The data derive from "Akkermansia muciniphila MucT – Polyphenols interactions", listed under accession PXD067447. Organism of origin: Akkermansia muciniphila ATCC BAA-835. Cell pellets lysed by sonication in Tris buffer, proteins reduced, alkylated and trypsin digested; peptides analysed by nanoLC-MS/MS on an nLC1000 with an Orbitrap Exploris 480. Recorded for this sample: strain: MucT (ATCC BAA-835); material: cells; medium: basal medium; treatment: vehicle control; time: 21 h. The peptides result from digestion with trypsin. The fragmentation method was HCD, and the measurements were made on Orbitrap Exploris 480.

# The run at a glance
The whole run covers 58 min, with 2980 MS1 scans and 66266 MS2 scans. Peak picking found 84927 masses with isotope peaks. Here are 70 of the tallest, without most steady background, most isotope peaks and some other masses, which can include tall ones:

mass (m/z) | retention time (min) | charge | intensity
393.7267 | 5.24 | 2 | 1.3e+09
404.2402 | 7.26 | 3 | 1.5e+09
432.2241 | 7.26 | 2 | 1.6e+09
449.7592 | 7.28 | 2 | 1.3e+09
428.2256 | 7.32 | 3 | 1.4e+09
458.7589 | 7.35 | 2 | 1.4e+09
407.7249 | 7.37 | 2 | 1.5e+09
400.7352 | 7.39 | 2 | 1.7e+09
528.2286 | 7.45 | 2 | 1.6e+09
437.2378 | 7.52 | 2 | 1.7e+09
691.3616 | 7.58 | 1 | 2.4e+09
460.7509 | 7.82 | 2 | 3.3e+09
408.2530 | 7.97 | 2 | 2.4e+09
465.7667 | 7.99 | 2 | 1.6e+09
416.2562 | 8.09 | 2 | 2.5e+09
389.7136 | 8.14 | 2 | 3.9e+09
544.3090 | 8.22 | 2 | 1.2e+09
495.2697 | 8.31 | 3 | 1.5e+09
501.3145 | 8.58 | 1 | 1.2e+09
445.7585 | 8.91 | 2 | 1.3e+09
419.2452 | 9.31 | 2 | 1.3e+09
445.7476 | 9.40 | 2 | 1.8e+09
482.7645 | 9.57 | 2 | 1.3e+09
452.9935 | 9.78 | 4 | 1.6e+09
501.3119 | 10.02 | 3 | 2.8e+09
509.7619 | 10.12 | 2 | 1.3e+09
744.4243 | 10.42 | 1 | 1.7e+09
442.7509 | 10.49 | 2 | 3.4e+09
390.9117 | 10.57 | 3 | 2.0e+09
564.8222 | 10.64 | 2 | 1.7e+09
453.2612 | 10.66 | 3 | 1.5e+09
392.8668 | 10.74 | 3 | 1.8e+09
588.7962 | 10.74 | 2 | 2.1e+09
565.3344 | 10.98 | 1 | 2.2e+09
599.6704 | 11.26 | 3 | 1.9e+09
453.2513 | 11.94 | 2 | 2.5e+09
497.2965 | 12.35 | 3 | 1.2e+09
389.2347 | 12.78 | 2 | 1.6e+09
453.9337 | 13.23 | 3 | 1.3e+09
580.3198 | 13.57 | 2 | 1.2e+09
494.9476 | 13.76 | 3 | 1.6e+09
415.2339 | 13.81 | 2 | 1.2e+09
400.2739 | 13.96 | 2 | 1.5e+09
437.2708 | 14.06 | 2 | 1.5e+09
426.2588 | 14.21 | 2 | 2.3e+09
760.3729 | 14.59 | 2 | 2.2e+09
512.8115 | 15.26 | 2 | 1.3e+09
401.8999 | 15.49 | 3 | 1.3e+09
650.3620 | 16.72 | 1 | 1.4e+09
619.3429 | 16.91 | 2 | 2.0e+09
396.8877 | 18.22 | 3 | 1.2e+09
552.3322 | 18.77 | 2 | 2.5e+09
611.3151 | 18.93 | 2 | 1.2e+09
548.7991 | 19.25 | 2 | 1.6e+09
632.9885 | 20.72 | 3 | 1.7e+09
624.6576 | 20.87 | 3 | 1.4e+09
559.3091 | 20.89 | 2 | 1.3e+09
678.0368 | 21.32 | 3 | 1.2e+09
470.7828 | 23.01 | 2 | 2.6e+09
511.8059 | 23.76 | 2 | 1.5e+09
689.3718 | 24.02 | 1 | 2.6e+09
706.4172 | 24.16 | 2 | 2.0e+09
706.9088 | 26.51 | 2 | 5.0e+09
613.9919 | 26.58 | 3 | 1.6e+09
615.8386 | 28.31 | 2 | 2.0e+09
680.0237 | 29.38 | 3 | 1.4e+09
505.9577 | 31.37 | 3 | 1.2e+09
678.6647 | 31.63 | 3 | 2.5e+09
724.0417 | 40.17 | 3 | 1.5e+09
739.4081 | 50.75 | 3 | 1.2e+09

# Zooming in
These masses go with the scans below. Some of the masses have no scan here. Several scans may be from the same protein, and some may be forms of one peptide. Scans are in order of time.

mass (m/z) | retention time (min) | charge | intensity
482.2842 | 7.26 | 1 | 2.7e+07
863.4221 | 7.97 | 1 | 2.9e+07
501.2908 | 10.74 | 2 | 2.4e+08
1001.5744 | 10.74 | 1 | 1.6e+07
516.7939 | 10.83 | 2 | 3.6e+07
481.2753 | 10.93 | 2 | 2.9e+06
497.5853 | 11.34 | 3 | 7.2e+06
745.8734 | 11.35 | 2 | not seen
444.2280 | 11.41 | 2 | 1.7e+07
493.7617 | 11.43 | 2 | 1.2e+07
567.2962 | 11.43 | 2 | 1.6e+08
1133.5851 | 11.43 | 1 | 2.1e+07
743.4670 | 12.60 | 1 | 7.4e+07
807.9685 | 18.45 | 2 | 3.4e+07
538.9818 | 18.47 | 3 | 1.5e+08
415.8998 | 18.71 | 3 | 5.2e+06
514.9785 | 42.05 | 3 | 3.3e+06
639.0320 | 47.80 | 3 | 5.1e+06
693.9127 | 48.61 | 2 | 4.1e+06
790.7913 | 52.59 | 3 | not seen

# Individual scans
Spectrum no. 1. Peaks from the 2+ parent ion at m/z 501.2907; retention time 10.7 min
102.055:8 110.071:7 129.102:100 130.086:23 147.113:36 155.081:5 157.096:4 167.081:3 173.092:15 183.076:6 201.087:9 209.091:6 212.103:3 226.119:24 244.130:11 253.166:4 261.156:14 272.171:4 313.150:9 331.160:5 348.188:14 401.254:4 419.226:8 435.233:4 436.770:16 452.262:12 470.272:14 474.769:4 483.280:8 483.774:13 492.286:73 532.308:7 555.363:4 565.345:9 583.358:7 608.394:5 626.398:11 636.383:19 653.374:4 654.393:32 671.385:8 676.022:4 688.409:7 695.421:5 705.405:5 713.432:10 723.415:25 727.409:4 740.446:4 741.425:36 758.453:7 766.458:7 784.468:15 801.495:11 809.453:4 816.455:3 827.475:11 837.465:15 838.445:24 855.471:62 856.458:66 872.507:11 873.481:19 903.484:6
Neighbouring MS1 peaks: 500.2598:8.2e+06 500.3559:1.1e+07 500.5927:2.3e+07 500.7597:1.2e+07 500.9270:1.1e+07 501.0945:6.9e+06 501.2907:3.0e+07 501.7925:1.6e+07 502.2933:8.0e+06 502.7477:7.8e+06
Sequences that fit:
1. EALRLASNK: 0.99
Fragment ions: {"102.055": "a1", "129.102": "y1-H2O", "130.086": "y1-NH3", "147.113": "y1", "173.092": "a2", "183.076": "b2-H2O", "201.087": "b2", "244.130": "y2-NH3", "261.156": "y2", "331.160": "y3-NH3", "348.188": "y3", "401.254": "y7 2+", "419.226": "y4", "436.770": "y8 2+", "452.262": "b4-H2O", "470.272": "b4", "492.286": "parent-H2O 2+", "532.308": "y5", "555.363": "a5", "565.345": "b5-H2O", "583.358": "b5", "626.398": "a6", "636.383": "b6-H2O", "654.393": "b6", "671.385": "y6-NH3", "688.409": "y6", "713.432": "a7", "723.415": "b7-H2O", "741.425": "b7", "784.468": "y7-NH3", "801.495": "y7", "827.475": "a8", "837.465": "b8-H2O", "838.445": "b8-NH3", "855.471": "b8"}

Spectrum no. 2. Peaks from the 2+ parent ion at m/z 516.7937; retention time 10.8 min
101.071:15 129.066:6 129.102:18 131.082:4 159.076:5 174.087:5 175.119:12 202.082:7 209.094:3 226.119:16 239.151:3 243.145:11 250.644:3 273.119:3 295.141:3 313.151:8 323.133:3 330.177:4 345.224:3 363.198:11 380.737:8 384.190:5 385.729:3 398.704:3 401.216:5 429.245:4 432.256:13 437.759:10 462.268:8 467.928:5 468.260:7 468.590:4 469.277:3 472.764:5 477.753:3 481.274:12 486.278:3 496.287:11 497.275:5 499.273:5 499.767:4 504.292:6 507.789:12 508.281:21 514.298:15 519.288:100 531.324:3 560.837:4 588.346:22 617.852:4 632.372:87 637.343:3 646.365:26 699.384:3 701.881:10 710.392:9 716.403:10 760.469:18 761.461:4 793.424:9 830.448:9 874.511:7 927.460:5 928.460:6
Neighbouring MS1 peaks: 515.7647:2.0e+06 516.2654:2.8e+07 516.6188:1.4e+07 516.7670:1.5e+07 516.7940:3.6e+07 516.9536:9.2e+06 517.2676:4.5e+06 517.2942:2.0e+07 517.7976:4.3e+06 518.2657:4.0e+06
Sequences that fit:
1. ASNKLGVSTR: 0.99
Fragment ions: {"131.082": "a2", "159.076": "b2", "174.087": "internal SN-CO", "175.119": "y1", "202.082": "internal SN", "243.145": "internal NK", "273.119": "b3", "330.177": "internal SNK", "363.198": "y3", "380.737": "y7 2+", "384.190": "b4-NH3", "401.216": "b4", "429.245": "y8-NH3 2+", "437.759": "y8 2+", "462.268": "y4", "472.764": "y9-NH3 2+", "481.274": "y9 2+", "496.287": "b5-H2O", "497.275": "b5-NH3", "507.789": "parent-H2O 2+", "508.281": "parent-NH3 2+", "514.298": "b5", "519.288": "y5", "632.372": "y6", "760.469": "y7", "874.511": "y8"}

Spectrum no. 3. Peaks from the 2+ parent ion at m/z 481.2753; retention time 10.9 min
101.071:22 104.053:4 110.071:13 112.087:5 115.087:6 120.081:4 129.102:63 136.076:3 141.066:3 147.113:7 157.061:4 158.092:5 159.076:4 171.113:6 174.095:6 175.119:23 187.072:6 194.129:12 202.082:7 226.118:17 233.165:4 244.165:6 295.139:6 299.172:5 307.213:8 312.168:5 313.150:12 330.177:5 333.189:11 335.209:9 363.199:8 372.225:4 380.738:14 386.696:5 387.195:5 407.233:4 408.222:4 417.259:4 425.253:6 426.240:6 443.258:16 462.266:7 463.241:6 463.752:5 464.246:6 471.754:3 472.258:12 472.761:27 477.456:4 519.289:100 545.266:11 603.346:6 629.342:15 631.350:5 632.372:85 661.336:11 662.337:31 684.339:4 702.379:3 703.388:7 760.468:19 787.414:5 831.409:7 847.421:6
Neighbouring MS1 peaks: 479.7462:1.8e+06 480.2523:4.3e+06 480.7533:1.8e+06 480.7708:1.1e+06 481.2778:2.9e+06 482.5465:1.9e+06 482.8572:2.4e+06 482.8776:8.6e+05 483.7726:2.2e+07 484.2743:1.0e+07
Relative to scan 2, this peptide measures about 71.04 Da lighter. Recurring here: scan 2's y1, y3, y4, y5, y6, y7 and y7 2+. Shifted by that mass: that scan's b3 to 202.082 (b2 here), b4 to 330.177 (b3 here), b5 to 443.258 (b4 here).
Sequences that fit:
1. SNKLGVSTR: 0.99
Fragment ions: {"112.087": "imm. R-NH3", "158.092": "y1-NH3", "171.113": "internal LG", "175.119": "y1", "202.082": "b2", "312.168": "b3-H2O", "313.150": "b3-NH3", "330.177": "b3", "363.199": "y3", "372.225": "y7-NH3 2+", "380.738": "y7 2+", "425.253": "b4-H2O", "443.258": "b4", "462.266": "y4", "472.761": "parent-NH3 2+", "519.289": "y5", "632.372": "y6", "760.468": "y7"}

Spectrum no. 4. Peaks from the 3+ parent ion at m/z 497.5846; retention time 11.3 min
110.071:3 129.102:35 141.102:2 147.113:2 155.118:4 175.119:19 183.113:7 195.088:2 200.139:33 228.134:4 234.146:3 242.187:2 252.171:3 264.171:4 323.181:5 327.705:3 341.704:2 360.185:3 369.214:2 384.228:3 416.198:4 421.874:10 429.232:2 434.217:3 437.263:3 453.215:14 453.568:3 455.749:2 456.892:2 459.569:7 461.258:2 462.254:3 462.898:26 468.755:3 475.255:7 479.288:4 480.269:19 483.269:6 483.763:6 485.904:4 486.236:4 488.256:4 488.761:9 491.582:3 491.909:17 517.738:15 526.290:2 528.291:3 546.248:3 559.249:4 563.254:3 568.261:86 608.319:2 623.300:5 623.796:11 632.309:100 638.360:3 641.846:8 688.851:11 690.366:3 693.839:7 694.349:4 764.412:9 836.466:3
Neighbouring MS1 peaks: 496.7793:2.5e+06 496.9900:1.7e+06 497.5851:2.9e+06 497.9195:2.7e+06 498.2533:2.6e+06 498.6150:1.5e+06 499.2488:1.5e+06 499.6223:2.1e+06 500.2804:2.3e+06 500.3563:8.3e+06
Sequences that fit:
1. NLKTEGEREMAGR: 0.99
Fragment ions: {"175.119": "y1", "200.139": "a2", "228.134": "b2", "242.187": "internal LK", "360.185": "y6 2+", "421.874": "y11 3+", "434.217": "y4", "453.215": "y8 2+", "459.569": "y12 3+", "491.582": "parent-H2O 3+", "491.909": "parent-NH3 3+", "517.738": "y9 2+", "568.261": "y10 2+", "623.300": "y11-H2O 2+", "623.796": "y11-NH3 2+", "632.309": "y11 2+", "688.851": "y12 2+"}

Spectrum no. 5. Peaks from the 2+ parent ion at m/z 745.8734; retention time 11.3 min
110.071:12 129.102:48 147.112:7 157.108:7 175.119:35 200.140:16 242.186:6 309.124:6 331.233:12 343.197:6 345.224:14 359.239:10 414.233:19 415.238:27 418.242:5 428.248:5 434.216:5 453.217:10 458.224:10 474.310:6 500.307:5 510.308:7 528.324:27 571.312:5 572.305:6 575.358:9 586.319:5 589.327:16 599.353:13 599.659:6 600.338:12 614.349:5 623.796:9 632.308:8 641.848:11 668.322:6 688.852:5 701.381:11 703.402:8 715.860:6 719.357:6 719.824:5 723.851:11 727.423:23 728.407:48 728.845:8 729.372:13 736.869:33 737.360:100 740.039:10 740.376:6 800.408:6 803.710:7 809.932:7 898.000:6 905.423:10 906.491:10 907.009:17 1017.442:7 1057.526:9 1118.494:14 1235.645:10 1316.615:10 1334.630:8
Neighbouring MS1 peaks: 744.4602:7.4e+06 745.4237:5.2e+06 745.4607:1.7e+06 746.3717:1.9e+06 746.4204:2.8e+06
Same neutral mass as scan 4, at another charge and at about the same time. Recurring here: that scan's y1, y4, y8 2+, y11 2+ and y12 2+.
Sequences that fit:
1. NLKTEGEREMAGR: 0.99
Fragment ions: {"157.108": "y1-H2O", "175.119": "y1", "200.140": "a2", "434.216": "y4", "453.217": "y8 2+", "586.319": "b5", "623.796": "y11-NH3 2+", "632.308": "y11 2+", "688.852": "y12 2+", "719.357": "y6", "736.869": "parent-H2O 2+", "737.360": "parent-NH3 2+", "905.423": "y8", "1017.442": "y9-NH3", "1057.526": "b9", "1118.494": "y10-NH3", "1316.615": "b12"}

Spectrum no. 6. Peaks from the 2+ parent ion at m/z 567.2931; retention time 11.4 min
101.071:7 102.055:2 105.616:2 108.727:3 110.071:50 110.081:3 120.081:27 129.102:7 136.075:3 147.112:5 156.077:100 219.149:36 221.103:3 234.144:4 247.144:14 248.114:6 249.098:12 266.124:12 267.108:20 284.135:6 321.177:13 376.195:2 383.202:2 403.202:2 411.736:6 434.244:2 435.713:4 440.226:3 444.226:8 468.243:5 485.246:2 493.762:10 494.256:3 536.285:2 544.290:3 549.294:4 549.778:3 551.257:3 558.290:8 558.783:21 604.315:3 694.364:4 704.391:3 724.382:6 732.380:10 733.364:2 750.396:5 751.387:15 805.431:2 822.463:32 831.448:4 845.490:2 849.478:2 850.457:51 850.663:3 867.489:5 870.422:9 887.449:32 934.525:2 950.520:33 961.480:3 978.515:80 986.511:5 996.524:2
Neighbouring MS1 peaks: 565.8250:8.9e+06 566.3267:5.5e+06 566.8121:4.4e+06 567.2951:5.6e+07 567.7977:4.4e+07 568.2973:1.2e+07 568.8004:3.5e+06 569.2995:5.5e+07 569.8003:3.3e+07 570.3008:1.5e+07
Sequences that fit:
1. FVYRQGVQH: 0.90
Fragment ions: {"101.071": "imm. Q", "110.071": "imm. H", "120.081": "imm. F", "136.075": "imm. Y", "156.077": "y1", "219.149": "a2", "247.144": "b2", "266.124": "y2-H2O", "267.108": "y2-NH3", "284.135": "y2", "376.195": "b6 2+", "383.202": "y3", "435.713": "y7-NH3 2+", "440.226": "y4", "444.226": "y7 2+", "485.246": "y8-NH3 2+", "493.762": "y8 2+", "551.257": "y5-NH3", "558.290": "parent-H2O 2+", "558.783": "parent-NH3 2+", "694.364": "b5", "724.382": "y6", "751.387": "b6", "822.463": "a7", "850.457": "b7", "870.422": "y7-NH3", "887.449": "y7", "950.520": "a8", "961.480": "b8-NH3", "978.515": "b8", "986.511": "y8"}

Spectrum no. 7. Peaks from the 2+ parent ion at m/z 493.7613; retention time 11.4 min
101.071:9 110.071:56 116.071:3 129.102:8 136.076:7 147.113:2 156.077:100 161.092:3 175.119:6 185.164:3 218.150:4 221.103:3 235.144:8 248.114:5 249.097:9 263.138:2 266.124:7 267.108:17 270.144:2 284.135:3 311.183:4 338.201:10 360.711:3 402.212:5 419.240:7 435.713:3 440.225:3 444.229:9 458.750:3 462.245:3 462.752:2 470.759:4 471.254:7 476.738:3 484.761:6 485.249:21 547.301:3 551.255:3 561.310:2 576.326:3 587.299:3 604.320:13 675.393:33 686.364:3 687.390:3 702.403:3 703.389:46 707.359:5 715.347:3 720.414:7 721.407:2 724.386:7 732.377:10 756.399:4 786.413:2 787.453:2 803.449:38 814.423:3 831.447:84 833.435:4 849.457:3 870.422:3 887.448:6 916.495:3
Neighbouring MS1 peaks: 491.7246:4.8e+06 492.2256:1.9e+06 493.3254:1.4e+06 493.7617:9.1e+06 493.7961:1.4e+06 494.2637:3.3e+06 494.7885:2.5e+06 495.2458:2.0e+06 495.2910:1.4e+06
Compared with scan 6, this peptide measures about 147.06 Da lighter. The two peak together, so the shorter may have broken off the longer in the ion source. Recurring here: that scan's y1, y2, y4, y6, y7 and y7 2+. Moved by the same mass: that scan's b5 to 547.301 (b4 here), b6 to 604.320 (b5 here), b7 to 703.389 (b6 here), b8 to 831.447 (b7 here).
Sequences that fit:
1. VYRQGVQH: 0.99
Fragment ions: {"101.071": "imm. Q", "110.071": "imm. H", "136.076": "imm. Y", "156.077": "y1", "235.144": "a2", "263.138": "b2", "266.124": "y2-H2O", "267.108": "y2-NH3", "284.135": "y2", "402.212": "b3-NH3", "419.240": "b3", "435.713": "y7-NH3 2+", "440.225": "y4", "444.229": "y7 2+", "484.761": "parent-H2O 2+", "485.249": "parent-NH3 2+", "547.301": "b4", "551.255": "y5-NH3", "576.326": "a5", "587.299": "b5-NH3", "604.320": "b5", "675.393": "a6", "686.364": "b6-NH3", "703.389": "b6", "707.359": "y6-NH3", "724.386": "y6", "803.449": "a7", "814.423": "b7-NH3", "831.447": "b7", "870.422": "y7-NH3", "887.448": "y7"}

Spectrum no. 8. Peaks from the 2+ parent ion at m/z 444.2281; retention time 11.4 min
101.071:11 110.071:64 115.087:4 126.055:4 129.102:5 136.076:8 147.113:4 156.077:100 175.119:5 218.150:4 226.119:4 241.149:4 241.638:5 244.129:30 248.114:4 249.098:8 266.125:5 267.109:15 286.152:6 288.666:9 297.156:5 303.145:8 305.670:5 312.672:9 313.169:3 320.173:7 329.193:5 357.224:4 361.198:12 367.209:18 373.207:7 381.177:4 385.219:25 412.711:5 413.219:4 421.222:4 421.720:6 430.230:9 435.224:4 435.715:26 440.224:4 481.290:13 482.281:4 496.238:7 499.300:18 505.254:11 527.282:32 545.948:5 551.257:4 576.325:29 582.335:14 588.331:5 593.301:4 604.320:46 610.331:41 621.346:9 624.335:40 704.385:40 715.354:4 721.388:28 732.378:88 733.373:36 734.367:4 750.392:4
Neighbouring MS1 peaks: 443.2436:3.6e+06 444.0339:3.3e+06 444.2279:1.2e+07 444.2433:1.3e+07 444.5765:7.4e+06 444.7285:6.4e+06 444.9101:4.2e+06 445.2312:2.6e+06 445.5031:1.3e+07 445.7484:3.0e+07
Compared with scan 7, the neutral mass is about 99.07 Da lighter. The two peak together, so the shorter may have broken off the longer in the ion source. Recurring here: scan 7's y1 and y4. Shifted by that mass: that scan's b3 to 320.173 (b2 here), b5 to 505.254 (b4 here), b6 to 604.320 (b5 here), b7 to 732.378 (b6 here).
Sequences that fit:
1. YRQGVQH: 0.95
Fragment ions: {"101.071": "imm. Q", "110.071": "imm. H", "136.076": "imm. Y", "156.077": "y1", "266.125": "y2-H2O", "267.109": "y2-NH3", "303.145": "b2-NH3", "320.173": "b2", "435.224": "parent-H2O 2+", "435.715": "parent-NH3 2+", "440.224": "y4", "505.254": "b4", "551.257": "y5-NH3", "576.325": "a5", "604.320": "b5", "704.385": "a6", "715.354": "b6-NH3", "732.378": "b6"}

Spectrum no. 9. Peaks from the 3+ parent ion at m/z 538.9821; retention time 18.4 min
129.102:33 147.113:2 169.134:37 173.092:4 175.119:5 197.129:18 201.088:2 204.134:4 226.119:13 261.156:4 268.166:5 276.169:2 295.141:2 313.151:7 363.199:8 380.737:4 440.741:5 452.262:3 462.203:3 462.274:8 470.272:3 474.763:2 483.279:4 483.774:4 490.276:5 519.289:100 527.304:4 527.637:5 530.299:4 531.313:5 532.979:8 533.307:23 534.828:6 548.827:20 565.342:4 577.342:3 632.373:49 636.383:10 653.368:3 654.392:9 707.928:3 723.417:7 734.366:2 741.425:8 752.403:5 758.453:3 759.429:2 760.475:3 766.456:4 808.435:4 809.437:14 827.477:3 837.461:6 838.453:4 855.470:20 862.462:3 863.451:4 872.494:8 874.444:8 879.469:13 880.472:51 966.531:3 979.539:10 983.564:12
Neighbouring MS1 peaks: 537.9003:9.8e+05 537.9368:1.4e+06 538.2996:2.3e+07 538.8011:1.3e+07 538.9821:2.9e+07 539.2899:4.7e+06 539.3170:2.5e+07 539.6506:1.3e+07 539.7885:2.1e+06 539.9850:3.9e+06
Relative to scan 2, this peptide measures about 582.35 Da heavier. Shared peaks include scan 2's y1, y3, y5, y6, y7 and y7 2+. Shifted by that mass: scan 2's b2 to 741.425 (b7 here), b3 to 855.470 (b8 here), b4 to 983.564 (b9 here).
Sequences that fit:
1. EALRLASNKLGVSTR: 0.99
Fragment ions: {"173.092": "a2", "175.119": "y1", "201.088": "b2", "276.169": "y2", "363.199": "y3", "380.737": "y7 2+", "452.262": "b4-H2O", "470.272": "b4", "483.279": "b9-H2O 2+", "483.774": "b9-NH3 2+", "519.289": "y5", "532.979": "parent-H2O 3+", "533.307": "parent-NH3 3+", "548.827": "b10 2+", "565.342": "b5-H2O", "577.342": "b11 2+", "632.373": "y6", "636.383": "b6-H2O", "654.392": "b6", "707.928": "y13 2+", "723.417": "b7-H2O", "741.425": "b7", "760.475": "y7", "827.477": "a8", "837.461": "b8-H2O", "855.470": "b8", "966.531": "b9-NH3", "983.564": "b9"}

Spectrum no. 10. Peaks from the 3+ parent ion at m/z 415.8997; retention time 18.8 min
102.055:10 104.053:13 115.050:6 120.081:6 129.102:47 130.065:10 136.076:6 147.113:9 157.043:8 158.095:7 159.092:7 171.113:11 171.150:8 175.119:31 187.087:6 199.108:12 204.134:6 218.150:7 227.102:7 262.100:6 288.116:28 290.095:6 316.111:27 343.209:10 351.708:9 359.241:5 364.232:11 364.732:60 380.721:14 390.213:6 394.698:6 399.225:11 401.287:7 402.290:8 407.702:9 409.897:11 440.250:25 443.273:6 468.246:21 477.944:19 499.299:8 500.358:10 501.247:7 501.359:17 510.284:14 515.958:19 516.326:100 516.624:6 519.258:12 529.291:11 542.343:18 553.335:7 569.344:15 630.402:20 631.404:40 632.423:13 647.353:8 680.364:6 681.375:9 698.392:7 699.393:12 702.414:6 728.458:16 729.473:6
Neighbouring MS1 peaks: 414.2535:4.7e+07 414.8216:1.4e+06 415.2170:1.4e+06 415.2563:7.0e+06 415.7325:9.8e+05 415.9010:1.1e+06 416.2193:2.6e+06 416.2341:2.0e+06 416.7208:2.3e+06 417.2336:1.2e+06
Sequences that fit:
1. ELKDLKEWGK: 0.90
Fragment ions: {"102.055": "a1", "129.102": "y1-H2O", "147.113": "y1", "159.092": "imm. W", "204.134": "y2", "380.721": "y6 2+", "390.213": "y3", "409.897": "parent-H2O 3+", "468.246": "b4-H2O", "501.247": "y4-H2O", "519.258": "y4", "647.353": "y5"}

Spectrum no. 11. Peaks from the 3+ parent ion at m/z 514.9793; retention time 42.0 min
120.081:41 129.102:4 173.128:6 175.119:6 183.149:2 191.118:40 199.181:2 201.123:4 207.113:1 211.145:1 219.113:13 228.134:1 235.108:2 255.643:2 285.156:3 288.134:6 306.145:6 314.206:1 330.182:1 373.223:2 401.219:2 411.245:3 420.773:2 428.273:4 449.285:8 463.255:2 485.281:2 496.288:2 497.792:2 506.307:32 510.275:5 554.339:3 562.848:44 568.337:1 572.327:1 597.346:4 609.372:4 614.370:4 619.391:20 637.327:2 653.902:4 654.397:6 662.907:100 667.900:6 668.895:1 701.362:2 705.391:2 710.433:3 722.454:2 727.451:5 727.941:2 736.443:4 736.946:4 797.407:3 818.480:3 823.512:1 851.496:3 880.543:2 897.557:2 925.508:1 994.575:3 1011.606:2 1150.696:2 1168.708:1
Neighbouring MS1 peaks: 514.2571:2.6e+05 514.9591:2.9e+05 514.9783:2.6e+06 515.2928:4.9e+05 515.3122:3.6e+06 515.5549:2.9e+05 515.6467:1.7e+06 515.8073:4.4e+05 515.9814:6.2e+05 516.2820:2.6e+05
Sequences that fit:
1. AFSLLNGLLSVPRR: 0.90
Fragment ions: {"120.081": "imm. F", "173.128": "internal SL-CO", "175.119": "y1", "191.118": "a2", "201.123": "internal SL", "207.113": "internal FS-CO", "219.113": "b2", "228.134": "internal LN", "235.108": "internal FS", "285.156": "internal LNG", "288.134": "b3-H2O", "306.145": "b3", "314.206": "internal SLL", "401.219": "b4-H2O", "411.245": "y3-NH3", "420.773": "y7 2+", "428.273": "y3", "449.285": "y8 2+", "497.792": "y9-NH3 2+", "506.307": "y9 2+", "554.339": "y10-NH3 2+", "562.848": "y10 2+", "597.346": "y5-NH3", "614.370": "y5", "619.391": "y11 2+", "653.902": "y12-H2O 2+", "654.397": "y12-NH3 2+", "662.907": "y12 2+", "710.433": "y6-NH3", "727.451": "y6", "736.443": "y13 2+", "736.946": "y13 2+ isotope", "823.512": "y7-NH3", "880.543": "y8-NH3", "897.557": "y8", "994.575": "y9-NH3", "1011.606": "y9"}

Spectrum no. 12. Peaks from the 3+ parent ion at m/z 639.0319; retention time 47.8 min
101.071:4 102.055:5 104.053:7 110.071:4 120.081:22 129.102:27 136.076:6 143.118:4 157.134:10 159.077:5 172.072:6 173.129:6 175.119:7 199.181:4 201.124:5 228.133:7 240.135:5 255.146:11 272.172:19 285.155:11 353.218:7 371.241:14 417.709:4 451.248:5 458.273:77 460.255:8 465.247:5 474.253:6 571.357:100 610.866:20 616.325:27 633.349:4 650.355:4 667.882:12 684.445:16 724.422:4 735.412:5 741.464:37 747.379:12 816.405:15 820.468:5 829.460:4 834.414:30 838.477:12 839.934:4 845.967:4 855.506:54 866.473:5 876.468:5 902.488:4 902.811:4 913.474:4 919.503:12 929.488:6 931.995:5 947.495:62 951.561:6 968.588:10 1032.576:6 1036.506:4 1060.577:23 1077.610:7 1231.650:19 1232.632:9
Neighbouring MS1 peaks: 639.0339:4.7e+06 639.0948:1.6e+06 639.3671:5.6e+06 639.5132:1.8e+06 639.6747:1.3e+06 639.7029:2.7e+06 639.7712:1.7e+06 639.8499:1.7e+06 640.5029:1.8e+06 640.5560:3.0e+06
Sequences that fit:
1. ASVDRAFSLLNGLLSVPR: 0.99
Fragment ions: {"120.081": "imm. F", "159.077": "b2", "172.072": "internal NG", "173.129": "internal SL-CO", "175.119": "y1", "201.124": "internal SL", "228.133": "internal LN", "240.135": "b3-H2O", "255.146": "y2-NH3", "272.172": "y2", "285.155": "internal LNG", "371.241": "y3", "417.709": "b8 2+", "458.273": "y4", "465.247": "b9-H2O 2+", "474.253": "b9 2+", "571.357": "y5", "616.325": "b12 2+", "633.349": "parent-NH3 3+", "684.445": "y6", "741.464": "y7", "747.379": "b7", "816.405": "b8-H2O", "820.468": "y15-H2O 2+", "834.414": "b8", "838.477": "y8-NH3", "855.506": "y8", "919.503": "a9", "929.488": "b9-H2O", "947.495": "b9", "951.561": "y9-NH3", "968.588": "y9", "1060.577": "b10", "1231.650": "b12"}

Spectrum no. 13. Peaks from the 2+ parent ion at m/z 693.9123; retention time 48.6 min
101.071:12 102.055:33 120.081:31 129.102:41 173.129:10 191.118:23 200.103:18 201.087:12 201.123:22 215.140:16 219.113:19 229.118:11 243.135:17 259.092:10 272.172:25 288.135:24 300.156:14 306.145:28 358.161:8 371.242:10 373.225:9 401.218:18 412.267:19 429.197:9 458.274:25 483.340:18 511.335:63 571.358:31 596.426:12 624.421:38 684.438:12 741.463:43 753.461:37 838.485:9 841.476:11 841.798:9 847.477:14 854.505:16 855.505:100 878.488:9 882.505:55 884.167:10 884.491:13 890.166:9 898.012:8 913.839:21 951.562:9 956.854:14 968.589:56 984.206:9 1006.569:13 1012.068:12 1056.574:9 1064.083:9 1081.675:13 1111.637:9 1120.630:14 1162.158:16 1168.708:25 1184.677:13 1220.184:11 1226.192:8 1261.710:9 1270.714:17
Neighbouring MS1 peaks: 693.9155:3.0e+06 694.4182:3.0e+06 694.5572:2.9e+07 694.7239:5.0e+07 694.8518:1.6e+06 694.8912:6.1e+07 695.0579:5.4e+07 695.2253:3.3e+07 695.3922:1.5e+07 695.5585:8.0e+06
Compared with scan 11, the neutral mass is about 156.11 Da lighter. The peaks in common include that scan's b2 and b3. Shifted by that mass: that scan's y3 to 272.172 (y2 here), y5 to 458.274 (y4 here), y6 to 571.358 (y5 here), y8 to 741.463 (y7 here), y9 to 855.505 (y8 here).
Sequences that fit:
1. AFSLLNGLLSVPR: 0.99
Fragment ions: {"120.081": "imm. F", "191.118": "a2", "219.113": "b2", "272.172": "y2", "288.135": "b3-H2O", "306.145": "b3", "371.242": "y3", "401.218": "b4-H2O", "458.274": "y4", "571.358": "y5", "684.438": "y6", "741.463": "y7", "838.485": "y8-NH3", "855.505": "y8", "951.562": "y9-NH3", "968.589": "y9", "1081.675": "y10", "1168.708": "y11"}

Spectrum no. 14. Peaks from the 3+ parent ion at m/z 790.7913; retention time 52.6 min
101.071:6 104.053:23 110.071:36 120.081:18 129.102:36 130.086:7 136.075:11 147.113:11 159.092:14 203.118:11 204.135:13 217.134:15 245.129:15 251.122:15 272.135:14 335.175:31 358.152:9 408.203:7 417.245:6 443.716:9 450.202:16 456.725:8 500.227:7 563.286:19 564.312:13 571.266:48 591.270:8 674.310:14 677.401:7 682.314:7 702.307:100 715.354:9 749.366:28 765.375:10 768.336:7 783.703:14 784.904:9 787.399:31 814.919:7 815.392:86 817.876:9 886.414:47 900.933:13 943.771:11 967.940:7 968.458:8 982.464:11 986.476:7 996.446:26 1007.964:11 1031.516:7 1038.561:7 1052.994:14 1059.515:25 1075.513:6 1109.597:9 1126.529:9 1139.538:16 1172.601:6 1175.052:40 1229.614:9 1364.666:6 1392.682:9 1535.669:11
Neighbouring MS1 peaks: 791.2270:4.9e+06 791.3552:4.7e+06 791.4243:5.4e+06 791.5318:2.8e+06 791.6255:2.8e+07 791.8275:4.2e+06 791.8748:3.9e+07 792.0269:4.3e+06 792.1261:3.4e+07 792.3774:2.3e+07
Sequences that fit: unknown
Seems to contain ions of: RDPMAMLPFIGYHVGDYWQHWLDMGK, charge 4, m/z 791.63; its peaks: y1 147.113, y2 204.135, b2 272.135, y3 335.175, y4 450.202, b4 500.227, y5 563.286, b5 571.266, b6 702.307, y6 749.366, b7 815.392, b9 1059.515, b10 1172.601, b11 1229.614, b12 1392.682, y12 1535.669

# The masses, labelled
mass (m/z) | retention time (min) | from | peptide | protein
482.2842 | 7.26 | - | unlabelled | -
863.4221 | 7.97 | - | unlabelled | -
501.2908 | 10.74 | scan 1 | EALRLASNK | rplP
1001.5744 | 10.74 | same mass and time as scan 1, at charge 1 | EALRLASNK | rplP
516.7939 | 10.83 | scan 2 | ASNKLGVSTR | rplP
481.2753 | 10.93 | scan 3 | SNKLGVSTR | rplP
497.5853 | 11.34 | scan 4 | NLKTEGEREMAGR | ABC transporter permease (B2ULY2)
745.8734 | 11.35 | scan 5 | NLKTEGEREMAGR | ABC transporter permease (B2ULY2)
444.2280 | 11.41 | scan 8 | YRQGVQH | rplP
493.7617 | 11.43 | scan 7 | VYRQGVQH | rplP
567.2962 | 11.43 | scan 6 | FVYRQGVQH | rplP
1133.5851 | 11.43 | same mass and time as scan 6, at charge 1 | FVYRQGVQH | rplP
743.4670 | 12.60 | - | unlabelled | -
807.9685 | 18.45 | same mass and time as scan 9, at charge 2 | EALRLASNKLGVSTR | rplP
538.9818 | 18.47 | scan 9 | EALRLASNKLGVSTR | rplP
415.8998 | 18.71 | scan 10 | ELKDLKEWGK | ABC transporter permease (B2ULY2)
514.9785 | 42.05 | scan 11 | AFSLLNGLLSVPRR | ABC transporter permease (B2ULY2)
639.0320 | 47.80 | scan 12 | ASVDRAFSLLNGLLSVPR | ABC transporter permease (B2ULY2)
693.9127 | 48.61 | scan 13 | AFSLLNGLLSVPR | ABC transporter permease (B2ULY2)
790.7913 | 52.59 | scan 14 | unlabelled | -

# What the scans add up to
- Scans 1, 2, 3, 6, 7, 8 and 9: 7 peptides of Large ribosomal subunit protein uL16 (rplP, B2UMT2). These scans cover residues 117-140 of its 140 residues.
- Scans 4, 5, 10, 11, 12 and 13: 5 peptides of ABC transporter permease (Amuc_0182, B2ULY2). These scans cover residues 201-242 of its 541 residues.